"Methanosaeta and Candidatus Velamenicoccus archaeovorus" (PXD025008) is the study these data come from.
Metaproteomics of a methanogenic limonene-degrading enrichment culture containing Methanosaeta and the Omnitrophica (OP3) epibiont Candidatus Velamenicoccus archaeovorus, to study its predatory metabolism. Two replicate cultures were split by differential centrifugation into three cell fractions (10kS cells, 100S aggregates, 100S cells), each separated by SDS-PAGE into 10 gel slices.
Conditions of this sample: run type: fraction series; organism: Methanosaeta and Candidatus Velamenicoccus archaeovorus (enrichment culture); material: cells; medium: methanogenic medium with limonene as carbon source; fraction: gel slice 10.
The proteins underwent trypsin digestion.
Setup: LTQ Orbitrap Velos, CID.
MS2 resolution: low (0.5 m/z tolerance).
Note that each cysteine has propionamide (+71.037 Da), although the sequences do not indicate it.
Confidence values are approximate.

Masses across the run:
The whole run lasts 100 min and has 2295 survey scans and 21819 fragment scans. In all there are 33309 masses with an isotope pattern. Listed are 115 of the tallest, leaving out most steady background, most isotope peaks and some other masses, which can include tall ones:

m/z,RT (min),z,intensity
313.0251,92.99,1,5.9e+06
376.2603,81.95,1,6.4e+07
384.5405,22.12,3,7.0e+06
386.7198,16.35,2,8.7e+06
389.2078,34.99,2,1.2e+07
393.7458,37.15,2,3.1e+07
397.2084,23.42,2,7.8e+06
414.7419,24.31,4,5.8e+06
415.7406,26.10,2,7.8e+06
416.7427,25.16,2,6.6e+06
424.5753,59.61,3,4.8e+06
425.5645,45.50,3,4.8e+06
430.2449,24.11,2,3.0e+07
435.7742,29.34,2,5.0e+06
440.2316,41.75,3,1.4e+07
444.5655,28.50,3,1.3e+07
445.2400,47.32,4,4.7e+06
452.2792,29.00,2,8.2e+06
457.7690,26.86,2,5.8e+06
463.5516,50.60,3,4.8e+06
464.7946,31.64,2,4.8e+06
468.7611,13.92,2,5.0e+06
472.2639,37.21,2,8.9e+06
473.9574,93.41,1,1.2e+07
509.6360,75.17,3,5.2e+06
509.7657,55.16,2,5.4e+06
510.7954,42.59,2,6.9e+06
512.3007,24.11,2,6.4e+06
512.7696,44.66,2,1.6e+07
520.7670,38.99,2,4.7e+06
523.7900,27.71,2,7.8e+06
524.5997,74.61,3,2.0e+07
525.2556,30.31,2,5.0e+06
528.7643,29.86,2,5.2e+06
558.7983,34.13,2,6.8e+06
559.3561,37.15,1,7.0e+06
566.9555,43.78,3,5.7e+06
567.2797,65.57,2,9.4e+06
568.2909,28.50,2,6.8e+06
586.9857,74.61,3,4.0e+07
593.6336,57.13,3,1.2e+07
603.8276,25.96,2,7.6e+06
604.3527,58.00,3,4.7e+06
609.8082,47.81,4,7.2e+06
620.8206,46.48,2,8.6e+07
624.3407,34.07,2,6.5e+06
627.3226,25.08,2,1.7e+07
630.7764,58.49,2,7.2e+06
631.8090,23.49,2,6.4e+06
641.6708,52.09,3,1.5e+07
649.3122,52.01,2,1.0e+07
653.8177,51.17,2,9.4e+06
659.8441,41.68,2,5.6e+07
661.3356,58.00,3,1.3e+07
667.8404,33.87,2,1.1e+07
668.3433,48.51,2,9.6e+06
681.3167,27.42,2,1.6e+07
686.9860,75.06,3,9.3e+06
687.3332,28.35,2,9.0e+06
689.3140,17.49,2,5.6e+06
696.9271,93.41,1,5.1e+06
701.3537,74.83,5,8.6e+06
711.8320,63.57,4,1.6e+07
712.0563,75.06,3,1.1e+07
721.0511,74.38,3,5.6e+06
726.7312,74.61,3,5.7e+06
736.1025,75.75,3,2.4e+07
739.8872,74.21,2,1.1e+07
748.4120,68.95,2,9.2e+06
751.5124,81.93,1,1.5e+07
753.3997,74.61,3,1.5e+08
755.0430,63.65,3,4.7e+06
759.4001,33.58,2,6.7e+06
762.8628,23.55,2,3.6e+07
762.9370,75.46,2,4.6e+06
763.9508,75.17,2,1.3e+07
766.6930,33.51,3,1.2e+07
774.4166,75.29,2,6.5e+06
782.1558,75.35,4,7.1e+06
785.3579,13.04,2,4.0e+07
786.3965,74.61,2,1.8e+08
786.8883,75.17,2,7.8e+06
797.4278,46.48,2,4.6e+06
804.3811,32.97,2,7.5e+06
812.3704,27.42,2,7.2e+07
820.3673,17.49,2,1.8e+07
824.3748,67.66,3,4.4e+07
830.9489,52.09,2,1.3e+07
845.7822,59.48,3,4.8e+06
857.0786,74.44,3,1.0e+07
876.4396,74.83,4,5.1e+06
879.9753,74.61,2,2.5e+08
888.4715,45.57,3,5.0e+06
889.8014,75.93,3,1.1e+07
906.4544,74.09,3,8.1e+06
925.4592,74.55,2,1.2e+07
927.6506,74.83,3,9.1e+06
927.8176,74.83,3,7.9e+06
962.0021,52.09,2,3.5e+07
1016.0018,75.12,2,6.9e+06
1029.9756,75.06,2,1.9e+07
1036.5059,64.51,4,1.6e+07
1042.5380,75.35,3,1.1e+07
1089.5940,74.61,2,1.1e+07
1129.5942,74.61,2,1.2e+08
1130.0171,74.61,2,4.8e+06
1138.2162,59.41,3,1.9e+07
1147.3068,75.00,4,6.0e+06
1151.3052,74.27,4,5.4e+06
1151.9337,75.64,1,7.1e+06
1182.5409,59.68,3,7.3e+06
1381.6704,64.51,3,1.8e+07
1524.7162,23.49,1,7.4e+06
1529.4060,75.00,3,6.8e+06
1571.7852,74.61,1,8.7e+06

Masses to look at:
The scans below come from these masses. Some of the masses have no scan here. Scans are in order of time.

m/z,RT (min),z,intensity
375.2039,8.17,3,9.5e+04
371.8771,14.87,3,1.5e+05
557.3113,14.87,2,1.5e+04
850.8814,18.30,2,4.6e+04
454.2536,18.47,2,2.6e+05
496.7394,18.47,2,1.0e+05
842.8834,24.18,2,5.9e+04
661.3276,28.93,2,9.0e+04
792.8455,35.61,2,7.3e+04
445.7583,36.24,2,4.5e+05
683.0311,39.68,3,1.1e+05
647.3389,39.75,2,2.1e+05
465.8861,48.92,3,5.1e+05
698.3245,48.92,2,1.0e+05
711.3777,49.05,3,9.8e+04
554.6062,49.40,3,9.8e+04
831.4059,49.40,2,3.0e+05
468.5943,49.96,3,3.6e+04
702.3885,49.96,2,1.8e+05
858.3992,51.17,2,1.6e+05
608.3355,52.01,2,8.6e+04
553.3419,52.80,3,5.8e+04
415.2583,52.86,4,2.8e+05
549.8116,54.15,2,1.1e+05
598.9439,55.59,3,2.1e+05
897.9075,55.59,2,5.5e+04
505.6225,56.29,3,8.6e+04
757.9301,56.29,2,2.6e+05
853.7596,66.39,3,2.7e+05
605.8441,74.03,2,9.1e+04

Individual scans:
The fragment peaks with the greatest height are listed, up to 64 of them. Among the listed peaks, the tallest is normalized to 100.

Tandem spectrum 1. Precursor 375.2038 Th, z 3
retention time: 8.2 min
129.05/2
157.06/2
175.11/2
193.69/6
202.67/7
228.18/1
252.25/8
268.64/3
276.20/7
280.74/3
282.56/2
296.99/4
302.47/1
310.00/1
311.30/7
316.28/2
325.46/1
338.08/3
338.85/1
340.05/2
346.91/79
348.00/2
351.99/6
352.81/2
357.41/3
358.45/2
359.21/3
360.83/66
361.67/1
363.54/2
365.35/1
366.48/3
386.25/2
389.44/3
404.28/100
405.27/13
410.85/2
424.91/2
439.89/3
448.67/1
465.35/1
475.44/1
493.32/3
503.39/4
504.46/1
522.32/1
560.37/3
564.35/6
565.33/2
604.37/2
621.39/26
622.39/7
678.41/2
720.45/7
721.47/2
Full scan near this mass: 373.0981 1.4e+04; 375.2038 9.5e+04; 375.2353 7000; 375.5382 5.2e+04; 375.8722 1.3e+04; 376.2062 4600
Proposed sequence: VQHGAAGVGATR
Match confidence: 99%
What each peak is: 252.25 y5 2+; 276.20 y2; 280.74 y6 2+; 311.30 b7 2+; 316.28 y7 2+; 360.83 b8 2+; 389.44 b9 2+; 404.28 y4; 424.91 b10 2+; 493.32 b5; 503.39 y5; 504.46 y5 M+1; 560.37 y6; 564.35 b6; 565.33 b6 M+1; 621.39 b7; 622.39 b7 M+1; 720.45 b8; 721.47 b8 M+1

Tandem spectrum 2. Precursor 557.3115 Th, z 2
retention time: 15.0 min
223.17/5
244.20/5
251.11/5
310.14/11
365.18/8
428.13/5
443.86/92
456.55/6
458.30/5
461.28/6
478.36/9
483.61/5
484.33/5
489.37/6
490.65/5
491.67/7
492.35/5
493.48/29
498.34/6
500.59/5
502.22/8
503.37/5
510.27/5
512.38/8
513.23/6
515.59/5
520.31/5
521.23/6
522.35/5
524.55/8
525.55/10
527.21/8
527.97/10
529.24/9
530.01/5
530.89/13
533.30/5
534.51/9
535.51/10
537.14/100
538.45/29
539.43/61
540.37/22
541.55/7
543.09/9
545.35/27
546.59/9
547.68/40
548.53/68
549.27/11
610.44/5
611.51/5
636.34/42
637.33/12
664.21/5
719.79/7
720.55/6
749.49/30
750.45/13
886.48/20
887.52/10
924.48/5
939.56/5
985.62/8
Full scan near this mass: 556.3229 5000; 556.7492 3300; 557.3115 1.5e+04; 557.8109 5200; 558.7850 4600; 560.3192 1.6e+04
Proposed sequence: KVHIFQGER
Match confidence: 99%
What each peak is: 365.18 b3; 443.86 y7 2+; 461.28 b4-NH3; 478.36 b4; 489.37 y4; 493.48 y8 2+; 548.53 parent-H2O 2+; 636.34 y5; 637.33 y5 M+1; 749.49 y6; 750.45 y6 M+1; 886.48 y7; 887.52 y7 M+1; 939.56 b8; 985.62 y8

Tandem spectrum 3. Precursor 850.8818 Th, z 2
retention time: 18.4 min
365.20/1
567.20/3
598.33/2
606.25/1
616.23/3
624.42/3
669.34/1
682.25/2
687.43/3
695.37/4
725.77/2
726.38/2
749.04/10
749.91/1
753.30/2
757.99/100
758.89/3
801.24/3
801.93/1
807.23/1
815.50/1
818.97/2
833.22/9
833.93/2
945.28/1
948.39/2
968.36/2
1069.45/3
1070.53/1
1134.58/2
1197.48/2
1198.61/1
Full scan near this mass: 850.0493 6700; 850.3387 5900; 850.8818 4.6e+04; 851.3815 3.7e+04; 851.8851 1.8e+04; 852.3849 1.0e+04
Proposed sequence: VSPGYQTNTADSGM(ox)TR
Match confidence: 99%
What each peak is: 567.20 y5; 682.25 y6; 749.04 y14-H2O 2+; 753.30 y7; 757.99 y14 2+; 801.24 y15 2+; 948.39 b9; 1069.45 y10; 1070.53 y10 M+1; 1197.48 y11; 1198.61 y11 M+1

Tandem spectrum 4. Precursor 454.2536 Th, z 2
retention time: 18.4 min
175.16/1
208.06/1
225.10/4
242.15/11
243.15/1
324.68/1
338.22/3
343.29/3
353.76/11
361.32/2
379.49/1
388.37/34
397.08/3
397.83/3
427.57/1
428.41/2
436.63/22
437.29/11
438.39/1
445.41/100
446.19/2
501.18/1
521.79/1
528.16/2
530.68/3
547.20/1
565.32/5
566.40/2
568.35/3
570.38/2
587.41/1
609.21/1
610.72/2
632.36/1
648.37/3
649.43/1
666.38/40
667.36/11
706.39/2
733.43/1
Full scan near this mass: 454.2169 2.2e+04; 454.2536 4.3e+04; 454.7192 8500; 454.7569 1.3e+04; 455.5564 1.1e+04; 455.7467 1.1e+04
Proposed sequence: LQTQVYR
Match confidence: 99%
What each peak is: 225.10 b2-NH3; 242.15 b2; 338.22 y2; 343.29 b3; 397.83 y6 2+; 437.29 y3; 438.39 y3 M+1; 445.41 parent-H2O 2+; 565.32 y4; 566.40 y4 M+1; 648.37 y5-H2O; 666.38 y5; 667.36 y5 M+1

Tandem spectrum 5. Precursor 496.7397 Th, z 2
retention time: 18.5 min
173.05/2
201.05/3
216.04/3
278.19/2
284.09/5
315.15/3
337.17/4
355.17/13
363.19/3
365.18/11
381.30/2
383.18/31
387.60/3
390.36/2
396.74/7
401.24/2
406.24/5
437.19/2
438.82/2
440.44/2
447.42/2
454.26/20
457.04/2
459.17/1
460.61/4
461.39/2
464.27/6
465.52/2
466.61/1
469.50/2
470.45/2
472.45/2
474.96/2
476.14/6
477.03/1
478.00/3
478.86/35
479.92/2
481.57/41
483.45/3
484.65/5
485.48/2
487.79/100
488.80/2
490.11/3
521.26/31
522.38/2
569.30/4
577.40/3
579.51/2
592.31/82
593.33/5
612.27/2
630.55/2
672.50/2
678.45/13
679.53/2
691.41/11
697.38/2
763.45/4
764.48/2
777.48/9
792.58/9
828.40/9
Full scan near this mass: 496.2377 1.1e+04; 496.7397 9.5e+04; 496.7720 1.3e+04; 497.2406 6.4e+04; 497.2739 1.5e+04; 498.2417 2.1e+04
Proposed sequence: EATVADQMK
Match confidence: 95%
What each peak is: 201.05 b2; 278.19 y2; 284.09 b3-H2O; 383.18 b4-H2O; 396.74 y7 2+; 406.24 y3; 454.26 b5-H2O; 487.79 parent-H2O 2+; 521.26 y4; 522.38 y4 M+1; 569.30 b6-H2O; 592.31 y5; 593.33 y5 M+1; 691.41 y6; 792.58 y7; 828.40 b8-H2O

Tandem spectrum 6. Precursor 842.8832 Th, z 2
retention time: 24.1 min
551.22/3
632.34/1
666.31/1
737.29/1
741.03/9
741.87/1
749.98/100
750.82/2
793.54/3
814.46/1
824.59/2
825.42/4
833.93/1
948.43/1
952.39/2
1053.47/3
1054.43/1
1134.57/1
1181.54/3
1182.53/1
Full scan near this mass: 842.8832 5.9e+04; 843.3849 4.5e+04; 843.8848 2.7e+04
Against scan 3, the neutral mass is about 16.00 Da lighter. Recurring here: scan 3's b9. Shifted by that mass: scan 3's y5 to 551.22, y6 to 666.31, y7 to 737.29, y10 to 1053.47, y11 to 1181.54.
Proposed sequence: VSPGYQTNTADSGMTR
Match confidence: 99%
What each peak is: 551.22 y5; 632.34 b6; 666.31 y6; 737.29 y7; 741.03 y14-H2O 2+; 749.98 y14 2+; 793.54 y15 2+; 948.43 b9; 1053.47 y10; 1054.43 y10 M+1; 1181.54 y11; 1182.53 y11 M+1

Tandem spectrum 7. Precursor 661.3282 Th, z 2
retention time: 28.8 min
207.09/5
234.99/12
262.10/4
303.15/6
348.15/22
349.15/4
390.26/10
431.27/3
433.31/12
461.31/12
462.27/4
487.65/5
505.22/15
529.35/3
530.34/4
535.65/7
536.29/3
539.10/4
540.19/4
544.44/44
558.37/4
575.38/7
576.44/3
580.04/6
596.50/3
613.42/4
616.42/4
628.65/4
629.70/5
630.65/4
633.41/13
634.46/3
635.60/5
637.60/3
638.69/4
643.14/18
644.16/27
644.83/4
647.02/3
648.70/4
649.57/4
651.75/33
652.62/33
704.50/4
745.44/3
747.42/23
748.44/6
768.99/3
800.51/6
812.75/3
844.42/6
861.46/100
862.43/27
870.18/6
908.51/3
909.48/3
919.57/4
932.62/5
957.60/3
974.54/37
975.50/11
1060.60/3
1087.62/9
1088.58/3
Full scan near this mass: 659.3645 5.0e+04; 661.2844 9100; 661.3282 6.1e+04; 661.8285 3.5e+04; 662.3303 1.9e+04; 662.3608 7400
Proposed sequence: YALINNQN(deam)GASR
Match confidence: 99%
What each peak is: 207.09 a2; 234.99 b2; 262.10 y2; 348.15 b3; 390.26 y4; 431.27 y8 2+; 433.31 a4; 461.31 b4; 462.27 b4 M+1; 505.22 y5; 544.44 y10 2+; 558.37 b5-NH3; 575.38 b5; 576.44 b5 M+1; 616.42 y6-NH3; 633.41 y6; 634.46 y6 M+1; 747.42 y7; 748.44 y7 M+1; 800.51 b7-NH3; 844.42 y8-NH3; 861.46 y8; 862.43 y8 M+1; 932.62 b8; 974.54 y9; 975.50 y9 M+1; 1060.60 b10; 1087.62 y10; 1088.58 y10 M+1

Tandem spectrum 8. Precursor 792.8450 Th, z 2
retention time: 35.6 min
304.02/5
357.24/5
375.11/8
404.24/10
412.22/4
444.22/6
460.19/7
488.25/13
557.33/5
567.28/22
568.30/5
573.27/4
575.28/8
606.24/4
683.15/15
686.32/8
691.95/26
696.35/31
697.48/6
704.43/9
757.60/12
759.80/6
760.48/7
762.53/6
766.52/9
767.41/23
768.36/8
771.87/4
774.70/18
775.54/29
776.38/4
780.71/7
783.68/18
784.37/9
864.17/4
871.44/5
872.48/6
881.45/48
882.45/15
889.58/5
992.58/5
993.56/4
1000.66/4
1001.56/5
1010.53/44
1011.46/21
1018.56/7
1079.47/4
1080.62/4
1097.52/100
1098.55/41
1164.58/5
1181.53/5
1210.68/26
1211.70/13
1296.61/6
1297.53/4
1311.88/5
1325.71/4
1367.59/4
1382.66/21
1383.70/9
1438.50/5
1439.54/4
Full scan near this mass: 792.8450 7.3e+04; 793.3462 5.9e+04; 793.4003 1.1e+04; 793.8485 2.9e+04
Proposed sequence: AMGDLSENAEYDAAK
Match confidence: 99%
What each peak is: 357.24 b4-H2O; 375.11 b4; 404.24 y4; 460.19 a5; 488.25 b5; 557.33 b6-H2O; 567.28 y5; 568.30 y5 M+1; 575.28 b6; 686.32 b7-H2O; 691.95 y13 2+; 696.35 y6; 697.48 y6 M+1; 704.43 b7; 757.60 y14 2+; 767.41 y7; 768.36 y7 M+1; 783.68 parent-H2O 2+; 871.44 b9-H2O; 872.48 b9-NH3; 881.45 y8; 882.45 y8 M+1; 992.58 y9-H2O; 1001.56 b10-NH3; 1010.53 y9; 1011.46 y9 M+1; 1018.56 b10; 1079.47 y10-H2O; 1097.52 y10; 1098.55 y10 M+1; 1164.58 b11-NH3; 1181.53 b11; 1210.68 y11; 1211.70 y11 M+1; 1296.61 b12; 1297.53 b12 M+1; 1325.71 y12; 1367.59 b13; 1382.66 y13; 1383.70 y13 M+1; 1438.50 b14; 1439.54 b14 M+1

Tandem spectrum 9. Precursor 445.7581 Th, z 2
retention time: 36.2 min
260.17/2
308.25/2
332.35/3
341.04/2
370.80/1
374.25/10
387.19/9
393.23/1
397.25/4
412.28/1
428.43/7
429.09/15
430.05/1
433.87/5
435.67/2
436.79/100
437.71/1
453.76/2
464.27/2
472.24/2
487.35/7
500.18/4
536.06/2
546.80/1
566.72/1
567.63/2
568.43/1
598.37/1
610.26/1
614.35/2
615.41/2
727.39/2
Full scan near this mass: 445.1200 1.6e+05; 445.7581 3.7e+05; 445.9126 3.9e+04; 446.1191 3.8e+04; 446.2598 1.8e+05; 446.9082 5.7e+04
Proposed sequence: QFQINIK
Match confidence: 85%
What each peak is: 260.17 y2; 374.25 y3; 387.19 b3-NH3; 436.79 parent-H2O 2+; 487.35 y4; 500.18 b4-NH3; 615.41 y5

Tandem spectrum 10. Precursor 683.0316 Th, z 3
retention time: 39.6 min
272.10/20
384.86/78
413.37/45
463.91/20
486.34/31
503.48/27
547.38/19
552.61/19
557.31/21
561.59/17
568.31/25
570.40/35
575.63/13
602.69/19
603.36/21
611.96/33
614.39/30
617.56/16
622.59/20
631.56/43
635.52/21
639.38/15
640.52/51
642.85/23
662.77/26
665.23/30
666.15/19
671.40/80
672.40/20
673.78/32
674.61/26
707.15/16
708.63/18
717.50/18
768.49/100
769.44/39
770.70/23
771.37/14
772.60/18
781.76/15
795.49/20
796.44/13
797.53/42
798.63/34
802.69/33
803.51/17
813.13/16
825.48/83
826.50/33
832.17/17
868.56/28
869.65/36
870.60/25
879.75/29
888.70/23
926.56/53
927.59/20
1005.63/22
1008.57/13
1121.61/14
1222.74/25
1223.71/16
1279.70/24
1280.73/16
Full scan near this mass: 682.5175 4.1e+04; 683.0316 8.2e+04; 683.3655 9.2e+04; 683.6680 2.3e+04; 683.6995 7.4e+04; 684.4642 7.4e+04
Proposed sequence: YKITETGSQLTGPGGATIPR
Match confidence: 99%
What each peak is: 272.10 y2; 384.86 y8 2+; 413.37 y9 2+; 463.91 y10 2+; 486.34 y4; 557.31 y5; 561.59 b10 2+; 611.96 b11 2+; 614.39 y6; 631.56 b12-H2O 2+; 640.52 b12 2+; 671.40 y7; 672.40 y7 M+1; 707.15 y15 2+; 708.63 b14-H2O 2+; 717.50 b14 2+; 768.49 y8; 769.44 y8 M+1; 771.37 y16 2+; 772.60 b16-H2O 2+; 781.76 b16 2+; 813.13 y17-H2O 2+; 825.48 y9; 826.50 y9 M+1; 832.17 b17 2+; 888.70 b18 2+; 926.56 y10; 927.59 y10 M+1; 1008.57 b9; 1121.61 b10; 1222.74 b11; 1223.71 b11 M+1; 1279.70 b12; 1280.73 b12 M+1

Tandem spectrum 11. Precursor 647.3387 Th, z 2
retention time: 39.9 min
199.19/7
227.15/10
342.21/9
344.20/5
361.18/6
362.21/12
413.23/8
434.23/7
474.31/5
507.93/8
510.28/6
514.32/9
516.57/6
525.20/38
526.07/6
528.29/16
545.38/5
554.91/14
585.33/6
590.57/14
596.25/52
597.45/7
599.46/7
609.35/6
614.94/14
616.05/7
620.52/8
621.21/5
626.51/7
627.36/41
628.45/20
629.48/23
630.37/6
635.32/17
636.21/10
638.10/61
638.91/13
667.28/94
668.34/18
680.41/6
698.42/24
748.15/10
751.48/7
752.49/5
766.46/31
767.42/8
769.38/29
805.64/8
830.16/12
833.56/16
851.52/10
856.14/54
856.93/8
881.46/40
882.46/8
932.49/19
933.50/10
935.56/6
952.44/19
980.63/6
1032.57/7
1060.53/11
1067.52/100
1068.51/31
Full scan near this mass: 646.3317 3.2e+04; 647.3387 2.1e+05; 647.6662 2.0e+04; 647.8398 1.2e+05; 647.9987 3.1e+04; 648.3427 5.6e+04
Proposed sequence: LLDADVAAYQSK
Match confidence: 99%
What each peak is: 199.19 a2; 227.15 b2; 342.21 b3; 344.20 y3-H2O; 362.21 y3; 413.23 b4; 510.28 b5-H2O; 525.20 y4; 526.07 y4 M+1; 528.29 b5; 596.25 y5; 609.35 b6-H2O; 627.36 b6; 628.45 b6 M+1; 638.10 parent-H2O 2+; 667.28 y6; 668.34 y6 M+1; 680.41 b7-H2O; 698.42 b7; 751.48 b8-H2O; 766.46 y7; 767.42 y7 M+1; 769.38 b8; 881.46 y8; 882.46 y8 M+1; 932.49 b9; 933.50 b9 M+1; 935.56 y9-NH3; 952.44 y9; 1032.57 a10; 1060.53 b10; 1067.52 y10; 1068.51 y10 M+1

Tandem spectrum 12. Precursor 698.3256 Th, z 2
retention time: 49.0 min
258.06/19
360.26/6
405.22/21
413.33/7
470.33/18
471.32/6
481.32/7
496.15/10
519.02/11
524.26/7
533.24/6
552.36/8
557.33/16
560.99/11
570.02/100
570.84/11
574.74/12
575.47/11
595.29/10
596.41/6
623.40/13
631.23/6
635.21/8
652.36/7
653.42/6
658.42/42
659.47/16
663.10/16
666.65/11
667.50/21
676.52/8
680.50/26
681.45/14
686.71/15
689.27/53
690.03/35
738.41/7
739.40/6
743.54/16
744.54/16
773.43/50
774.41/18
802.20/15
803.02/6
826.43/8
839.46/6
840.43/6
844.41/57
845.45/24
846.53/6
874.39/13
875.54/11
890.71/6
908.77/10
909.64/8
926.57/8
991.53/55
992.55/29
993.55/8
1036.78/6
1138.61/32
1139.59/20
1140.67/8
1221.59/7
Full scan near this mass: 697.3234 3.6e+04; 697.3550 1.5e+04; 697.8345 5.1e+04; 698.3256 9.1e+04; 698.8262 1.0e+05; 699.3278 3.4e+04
Proposed sequence: AWFFADTSGTHR
Match confidence: 99%
What each peak is: 258.06 b2; 405.22 b3; 413.33 y3; 470.33 y4; 471.32 y4 M+1; 524.26 a4; 552.36 b4; 557.33 y5; 560.99 y10-H2O 2+; 570.02 y10 2+; 595.29 a5; 623.40 b5; 658.42 y6; 659.47 y6 M+1; 663.10 y11 2+; 689.27 parent-H2O 2+; 738.41 b6; 773.43 y7; 774.41 y7 M+1; 826.43 y8-H2O; 839.46 b7; 844.41 y8; 845.45 y8 M+1; 926.57 b8; 991.53 y9; 992.55 y9 M+1; 1138.61 y10; 1139.59 y10 M+1; 1221.59 b11

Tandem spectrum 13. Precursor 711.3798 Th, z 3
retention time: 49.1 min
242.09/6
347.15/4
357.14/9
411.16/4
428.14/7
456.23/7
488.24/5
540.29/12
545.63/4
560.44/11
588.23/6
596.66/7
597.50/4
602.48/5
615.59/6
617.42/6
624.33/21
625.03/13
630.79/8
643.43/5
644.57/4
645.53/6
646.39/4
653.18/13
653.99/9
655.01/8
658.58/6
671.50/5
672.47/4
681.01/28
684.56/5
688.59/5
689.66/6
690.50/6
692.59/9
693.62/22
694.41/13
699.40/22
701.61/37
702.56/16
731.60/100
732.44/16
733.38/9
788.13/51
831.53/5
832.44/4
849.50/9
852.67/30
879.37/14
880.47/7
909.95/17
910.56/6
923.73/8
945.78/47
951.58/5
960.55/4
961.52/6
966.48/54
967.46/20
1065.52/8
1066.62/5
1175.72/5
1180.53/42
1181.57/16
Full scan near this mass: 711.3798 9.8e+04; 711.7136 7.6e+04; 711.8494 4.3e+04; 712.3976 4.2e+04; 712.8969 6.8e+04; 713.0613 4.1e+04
Proposed sequence: EIADEITIQYGGSVKPGNIK
Match confidence: 90%
What each peak is: 242.09 y2-H2O; 357.14 y3-NH3; 540.29 b5-H2O; 560.44 y11 2+; 617.42 b11 2+; 624.33 y12 2+; 653.18 b6-H2O; 671.50 b6; 681.01 y13 2+; 731.60 y14 2+; 788.13 y15 2+; 852.67 y16 2+; 909.95 y17 2+; 945.78 y18 2+

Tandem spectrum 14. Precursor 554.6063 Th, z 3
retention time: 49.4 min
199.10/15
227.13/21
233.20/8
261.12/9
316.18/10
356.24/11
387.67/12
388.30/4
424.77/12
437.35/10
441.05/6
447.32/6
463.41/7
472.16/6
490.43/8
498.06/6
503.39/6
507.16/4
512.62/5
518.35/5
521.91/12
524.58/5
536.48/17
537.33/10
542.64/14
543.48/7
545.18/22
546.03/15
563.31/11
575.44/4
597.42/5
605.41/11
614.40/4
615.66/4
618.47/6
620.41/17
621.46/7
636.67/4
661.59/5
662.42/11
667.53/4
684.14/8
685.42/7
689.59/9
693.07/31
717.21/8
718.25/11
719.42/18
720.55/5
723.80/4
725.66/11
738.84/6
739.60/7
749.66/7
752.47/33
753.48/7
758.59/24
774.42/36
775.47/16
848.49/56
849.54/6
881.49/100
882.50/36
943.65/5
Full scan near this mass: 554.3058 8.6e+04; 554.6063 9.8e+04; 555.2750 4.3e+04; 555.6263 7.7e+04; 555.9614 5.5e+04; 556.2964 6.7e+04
Proposed sequence: QPSSLTAEEVDNIMK
Match confidence: 90%
What each peak is: 261.12 y2-NH3; 424.77 y7 2+; 521.91 b10 2+; 575.44 y10 2+; 597.42 b6-NH3; 614.40 b6; 620.41 y5; 621.46 y5 M+1; 684.14 b13-H2O 2+; 685.42 b7; 693.07 b13 2+; 719.42 y6; 720.55 y6 M+1; 758.59 b14 2+ or y14-H2O 2+; 848.49 y7; 849.54 y7 M+1; 943.65 b9

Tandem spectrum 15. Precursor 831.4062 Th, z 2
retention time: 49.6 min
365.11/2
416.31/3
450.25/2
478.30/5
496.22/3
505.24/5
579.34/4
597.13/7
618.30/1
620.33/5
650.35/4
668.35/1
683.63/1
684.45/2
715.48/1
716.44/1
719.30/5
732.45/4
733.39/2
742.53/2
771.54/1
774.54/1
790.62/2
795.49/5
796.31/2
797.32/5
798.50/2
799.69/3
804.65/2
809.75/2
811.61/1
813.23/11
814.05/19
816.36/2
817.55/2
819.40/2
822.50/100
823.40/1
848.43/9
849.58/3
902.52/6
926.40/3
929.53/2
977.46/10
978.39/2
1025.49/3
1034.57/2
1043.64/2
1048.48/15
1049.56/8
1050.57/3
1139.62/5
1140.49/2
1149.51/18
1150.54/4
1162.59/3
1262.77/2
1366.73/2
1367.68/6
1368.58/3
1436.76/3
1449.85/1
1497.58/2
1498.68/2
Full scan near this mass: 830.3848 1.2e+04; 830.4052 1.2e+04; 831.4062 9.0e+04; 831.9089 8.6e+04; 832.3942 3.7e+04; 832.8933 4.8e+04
The same neutral mass as scan 14, at another charge and at about the same time. Recurring here: scan 14's y5, y6 and y7.
Proposed sequence: QPSSLTAEEVDNIMK
Match confidence: 99%
What each peak is: 496.22 b5-NH3; 505.24 y4; 597.13 b6-NH3; 620.33 y5; 719.30 y6; 797.32 b8-NH3; 798.50 b8-NH3 M+1; 822.50 parent-H2O 2+; 848.43 y7; 849.58 y7 M+1; 926.40 b9-NH3; 977.46 y8; 978.39 y8 M+1; 1025.49 b10-NH3; 1048.48 y9; 1049.56 y9 M+1; 1139.62 b11-H2O; 1149.51 y10; 1150.54 y10 M+1; 1367.68 b13-NH3; 1368.58 b13-NH3 M+1; 1436.76 y13; 1497.58 b14-H2O

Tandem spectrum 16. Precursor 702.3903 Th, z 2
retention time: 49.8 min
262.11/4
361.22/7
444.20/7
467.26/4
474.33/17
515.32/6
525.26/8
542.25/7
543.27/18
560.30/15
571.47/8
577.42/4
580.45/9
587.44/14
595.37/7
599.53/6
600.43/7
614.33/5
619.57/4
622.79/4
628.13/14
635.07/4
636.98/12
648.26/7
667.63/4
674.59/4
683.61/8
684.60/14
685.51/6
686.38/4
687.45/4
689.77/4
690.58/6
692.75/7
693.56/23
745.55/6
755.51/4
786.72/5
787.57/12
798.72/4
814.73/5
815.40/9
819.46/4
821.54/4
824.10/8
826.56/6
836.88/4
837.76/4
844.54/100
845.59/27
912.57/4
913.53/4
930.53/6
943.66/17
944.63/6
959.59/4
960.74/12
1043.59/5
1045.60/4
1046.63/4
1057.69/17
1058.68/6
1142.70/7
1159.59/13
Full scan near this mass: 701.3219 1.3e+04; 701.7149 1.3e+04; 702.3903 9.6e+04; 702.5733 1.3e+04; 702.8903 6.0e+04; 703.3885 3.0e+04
Proposed sequence: MGSANVGSLIIVSR
Match confidence: 99%
What each peak is: 262.11 y2; 361.22 y3; 444.20 b5-NH3; 474.33 y4; 542.25 b6-H2O; 543.27 b6-NH3; 560.30 b6; 587.44 y5; 628.13 y13-H2O 2+; 636.98 y13 2+; 693.56 parent-H2O 2+; 787.57 y7; 826.56 y8-H2O; 844.54 y8; 845.59 y8 M+1; 912.57 b10-H2O; 913.53 b10-NH3; 930.53 b10; 943.66 y9; 944.63 y9 M+1; 1043.59 b11; 1057.69 y10; 1058.68 y10 M+1; 1142.70 b12

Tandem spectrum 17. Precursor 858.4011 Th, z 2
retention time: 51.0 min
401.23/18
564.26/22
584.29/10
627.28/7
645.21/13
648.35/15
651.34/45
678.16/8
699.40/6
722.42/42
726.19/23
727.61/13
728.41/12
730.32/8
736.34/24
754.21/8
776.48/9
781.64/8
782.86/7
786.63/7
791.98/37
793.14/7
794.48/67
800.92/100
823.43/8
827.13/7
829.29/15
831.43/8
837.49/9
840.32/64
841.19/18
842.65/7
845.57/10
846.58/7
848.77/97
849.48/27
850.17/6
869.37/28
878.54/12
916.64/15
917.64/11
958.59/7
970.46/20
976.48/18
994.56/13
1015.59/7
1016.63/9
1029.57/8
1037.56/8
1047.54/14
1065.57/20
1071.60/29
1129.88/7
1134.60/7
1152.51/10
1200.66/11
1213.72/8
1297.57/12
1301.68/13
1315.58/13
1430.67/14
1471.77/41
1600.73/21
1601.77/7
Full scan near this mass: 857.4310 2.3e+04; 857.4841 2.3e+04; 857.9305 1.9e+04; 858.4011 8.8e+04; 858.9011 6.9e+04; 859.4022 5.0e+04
Proposed sequence: VWETETTFASYREP
Match confidence: 99%
What each peak is: 401.23 y3; 564.26 y4; 627.28 b5-H2O; 645.21 b5; 651.34 y5; 722.42 y6; 736.34 b12 2+; 800.92 b13 2+; 849.48 parent-H2O 2+; 869.37 y7; 970.46 y8; 976.48 b8-H2O; 994.56 b8; 1037.56 a9; 1047.54 b9-H2O; 1065.57 b9; 1071.60 y9; 1134.60 b10-H2O; 1152.51 b10; 1200.66 y10; 1297.57 b11-H2O; 1301.68 y11; 1315.58 b11; 1430.67 y12; 1471.77 b12; 1600.73 b13; 1601.77 b13 M+1

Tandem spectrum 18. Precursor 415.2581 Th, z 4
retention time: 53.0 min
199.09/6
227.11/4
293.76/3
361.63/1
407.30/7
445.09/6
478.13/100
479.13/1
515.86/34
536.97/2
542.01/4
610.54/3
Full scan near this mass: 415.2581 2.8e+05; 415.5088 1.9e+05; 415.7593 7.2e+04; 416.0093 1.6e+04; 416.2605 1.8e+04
Proposed sequence: ILVIHGPNLDLLGKR
Match confidence: 99%
What each peak is: 199.09 a2; 227.11 b2; 293.76 y5 2+; 407.30 y11 3+; 445.09 y12 3+; 478.13 y13 3+; 515.86 y14 3+; 542.01 y10 2+; 610.54 y11 2+

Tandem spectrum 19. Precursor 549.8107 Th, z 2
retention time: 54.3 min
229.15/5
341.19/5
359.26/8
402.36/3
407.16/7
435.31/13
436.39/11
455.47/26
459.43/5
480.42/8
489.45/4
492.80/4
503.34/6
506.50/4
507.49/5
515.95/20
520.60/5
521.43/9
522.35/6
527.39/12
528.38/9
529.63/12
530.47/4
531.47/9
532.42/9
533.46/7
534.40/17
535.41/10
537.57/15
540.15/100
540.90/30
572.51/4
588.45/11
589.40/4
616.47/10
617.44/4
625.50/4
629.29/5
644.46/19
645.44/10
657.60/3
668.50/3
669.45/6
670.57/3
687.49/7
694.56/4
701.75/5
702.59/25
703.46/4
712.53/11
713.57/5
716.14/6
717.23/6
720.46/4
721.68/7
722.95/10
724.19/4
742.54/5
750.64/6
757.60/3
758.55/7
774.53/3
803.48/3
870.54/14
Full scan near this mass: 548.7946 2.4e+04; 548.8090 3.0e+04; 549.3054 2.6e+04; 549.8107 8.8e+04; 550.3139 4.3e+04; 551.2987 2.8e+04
Proposed sequence: none found

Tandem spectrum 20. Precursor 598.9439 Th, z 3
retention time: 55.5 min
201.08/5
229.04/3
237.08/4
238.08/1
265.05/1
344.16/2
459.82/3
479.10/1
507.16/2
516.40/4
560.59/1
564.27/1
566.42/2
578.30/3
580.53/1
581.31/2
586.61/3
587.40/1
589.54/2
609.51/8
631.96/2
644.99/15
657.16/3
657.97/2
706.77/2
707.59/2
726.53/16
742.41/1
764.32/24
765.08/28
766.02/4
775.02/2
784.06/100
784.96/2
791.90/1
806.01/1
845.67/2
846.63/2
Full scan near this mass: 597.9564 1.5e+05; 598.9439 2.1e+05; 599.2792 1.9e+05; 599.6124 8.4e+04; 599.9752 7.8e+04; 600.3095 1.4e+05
Proposed sequence: DIDYAWITNHYNNR
Match confidence: 99%
What each peak is: 201.08 a2; 229.04 b2; 344.16 b3; 459.82 y7 2+; 507.16 b4; 516.40 y8 2+; 578.30 b5; 609.51 y9 2+; 644.99 y10 2+; 726.53 y11 2+; 764.32 b6; 775.02 y12-H2O 2+; 784.06 y12 2+

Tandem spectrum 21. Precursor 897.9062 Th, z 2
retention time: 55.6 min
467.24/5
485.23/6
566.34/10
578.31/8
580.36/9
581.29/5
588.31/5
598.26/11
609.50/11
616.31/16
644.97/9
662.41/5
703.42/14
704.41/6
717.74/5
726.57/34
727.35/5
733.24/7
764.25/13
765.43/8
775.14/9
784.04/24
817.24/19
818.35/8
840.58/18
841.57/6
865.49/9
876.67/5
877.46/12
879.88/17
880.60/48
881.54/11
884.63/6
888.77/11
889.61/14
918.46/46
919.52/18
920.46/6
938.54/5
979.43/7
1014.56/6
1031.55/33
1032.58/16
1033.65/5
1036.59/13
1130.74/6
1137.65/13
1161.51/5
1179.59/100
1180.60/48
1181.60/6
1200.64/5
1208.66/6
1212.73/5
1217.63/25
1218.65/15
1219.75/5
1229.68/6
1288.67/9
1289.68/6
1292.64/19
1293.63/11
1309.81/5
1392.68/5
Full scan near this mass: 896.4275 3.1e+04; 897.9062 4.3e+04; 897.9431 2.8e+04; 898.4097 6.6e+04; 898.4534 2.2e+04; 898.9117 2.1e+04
Same neutral mass as scan 20, at another charge and at about the same time. Shared peaks include that scan's b5, b6, y9 2+, y10 2+, y11 2+ and y12 2+.
Proposed sequence: DIDYAWITNHYNNR
Match confidence: 90%
What each peak is: 566.34 y4; 578.31 b5; 609.50 y9 2+; 644.97 y10 2+; 703.42 y5; 704.41 y5 M+1; 726.57 y11 2+; 764.25 b6; 765.43 b6 M+1; 784.04 y12 2+; 840.58 y13 2+; 877.46 b7; 888.77 parent-H2O 2+; 918.46 y7; 919.52 y7 M+1; 1014.56 y8-NH3; 1031.55 y8; 1032.58 y8 M+1; 1200.64 y9-NH3; 1217.63 y9; 1218.65 y9 M+1; 1229.68 b10; 1288.67 y10; 1289.68 y10 M+1; 1392.68 b11

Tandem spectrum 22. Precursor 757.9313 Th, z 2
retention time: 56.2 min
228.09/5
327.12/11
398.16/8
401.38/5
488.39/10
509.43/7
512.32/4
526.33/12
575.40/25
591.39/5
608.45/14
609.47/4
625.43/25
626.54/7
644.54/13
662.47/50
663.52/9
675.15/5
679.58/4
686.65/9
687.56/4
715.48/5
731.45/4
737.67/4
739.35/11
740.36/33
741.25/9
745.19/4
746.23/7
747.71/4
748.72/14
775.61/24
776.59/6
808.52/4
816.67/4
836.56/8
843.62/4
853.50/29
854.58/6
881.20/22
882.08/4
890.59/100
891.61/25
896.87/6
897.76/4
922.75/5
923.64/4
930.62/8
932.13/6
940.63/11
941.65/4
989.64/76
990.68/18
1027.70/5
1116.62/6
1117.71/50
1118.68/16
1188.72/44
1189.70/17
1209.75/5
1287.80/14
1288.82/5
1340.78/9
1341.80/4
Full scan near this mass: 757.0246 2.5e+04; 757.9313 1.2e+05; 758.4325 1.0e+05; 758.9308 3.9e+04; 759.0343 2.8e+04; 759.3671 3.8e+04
Proposed sequence: INVAQVDISSSLIR
Match confidence: 99%
What each peak is: 228.09 b2; 327.12 b3; 398.16 b4; 401.38 y3; 488.39 y4; 509.43 b5-NH3; 526.33 b5; 575.40 y5; 608.45 b6-NH3; 609.47 b6-NH3 M+1; 625.43 b6; 626.54 b6 M+1; 644.54 y12 2+; 662.47 y6; 663.52 y6 M+1; 740.36 b7; 741.25 b7 M+1; 775.61 y7; 776.59 y7 M+1; 836.56 b8-NH3; 853.50 b8; 854.58 b8 M+1; 890.59 y8; 891.61 y8 M+1; 940.63 b9; 941.65 b9 M+1; 989.64 y9; 990.68 y9 M+1; 1027.70 b10; 1117.71 y10; 1118.68 y10 M+1; 1188.72 y11; 1189.70 y11 M+1; 1209.75 b12-H2O; 1287.80 y12; 1288.82 y12 M+1; 1340.78 b13; 1341.80 b13 M+1

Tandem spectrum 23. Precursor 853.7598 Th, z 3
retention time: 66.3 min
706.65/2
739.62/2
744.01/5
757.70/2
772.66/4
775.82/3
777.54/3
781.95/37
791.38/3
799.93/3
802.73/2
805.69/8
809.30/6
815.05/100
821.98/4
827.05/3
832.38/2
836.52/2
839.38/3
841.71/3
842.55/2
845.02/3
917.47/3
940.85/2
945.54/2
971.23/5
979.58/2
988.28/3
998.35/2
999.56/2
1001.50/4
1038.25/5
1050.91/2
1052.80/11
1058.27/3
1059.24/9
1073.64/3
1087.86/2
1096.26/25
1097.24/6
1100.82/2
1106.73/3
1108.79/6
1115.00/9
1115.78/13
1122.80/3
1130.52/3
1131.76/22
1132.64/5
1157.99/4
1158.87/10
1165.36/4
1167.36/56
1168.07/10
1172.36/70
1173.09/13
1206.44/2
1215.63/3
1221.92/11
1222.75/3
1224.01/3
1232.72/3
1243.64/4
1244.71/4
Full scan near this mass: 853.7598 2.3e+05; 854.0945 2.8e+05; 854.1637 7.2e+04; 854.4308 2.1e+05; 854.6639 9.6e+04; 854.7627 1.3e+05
Proposed sequence: ILAASYCNIHGLWEDSRDLNVV
Match confidence: 99%
What each peak is: 781.95 b20 3+; 815.05 b21 3+; 917.47 y8; 1052.80 y17 2+; 1096.26 y18 2+; 1115.00 b19 2+; 1131.76 y19 2+; 1167.36 y20 2+; 1172.36 b20 2+; 1221.92 b21 2+; 1232.72 y10

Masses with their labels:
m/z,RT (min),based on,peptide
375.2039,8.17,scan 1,VQHGAAGVGATR
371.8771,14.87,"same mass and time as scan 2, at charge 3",KVHIFQGER
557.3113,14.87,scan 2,KVHIFQGER
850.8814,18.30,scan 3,VSPGYQTNTADSGM(ox)TR
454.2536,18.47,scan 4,LQTQVYR
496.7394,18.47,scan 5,EATVADQMK
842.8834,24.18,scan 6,VSPGYQTNTADSGMTR
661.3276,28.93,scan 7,YALINNQN(deam)GASR
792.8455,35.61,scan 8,AMGDLSENAEYDAAK
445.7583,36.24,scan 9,QFQINIK
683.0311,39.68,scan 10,YKITETGSQLTGPGGATIPR
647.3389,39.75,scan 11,LLDADVAAYQSK
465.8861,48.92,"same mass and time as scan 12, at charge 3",AWFFADTSGTHR
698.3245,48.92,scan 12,AWFFADTSGTHR
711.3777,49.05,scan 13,EIADEITIQYGGSVKPGNIK
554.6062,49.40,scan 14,QPSSLTAEEVDNIMK
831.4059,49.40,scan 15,QPSSLTAEEVDNIMK
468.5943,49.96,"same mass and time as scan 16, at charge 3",MGSANVGSLIIVSR
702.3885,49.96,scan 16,MGSANVGSLIIVSR
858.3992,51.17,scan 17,VWETETTFASYREP
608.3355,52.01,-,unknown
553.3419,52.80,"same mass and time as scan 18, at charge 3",ILVIHGPNLDLLGKR
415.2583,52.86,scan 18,ILVIHGPNLDLLGKR
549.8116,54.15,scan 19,unknown
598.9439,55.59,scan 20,DIDYAWITNHYNNR
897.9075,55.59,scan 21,DIDYAWITNHYNNR
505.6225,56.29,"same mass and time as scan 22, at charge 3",INVAQVDISSSLIR
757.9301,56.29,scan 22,INVAQVDISSSLIR
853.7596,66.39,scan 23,ILAASYCNIHGLWEDSRDLNVV
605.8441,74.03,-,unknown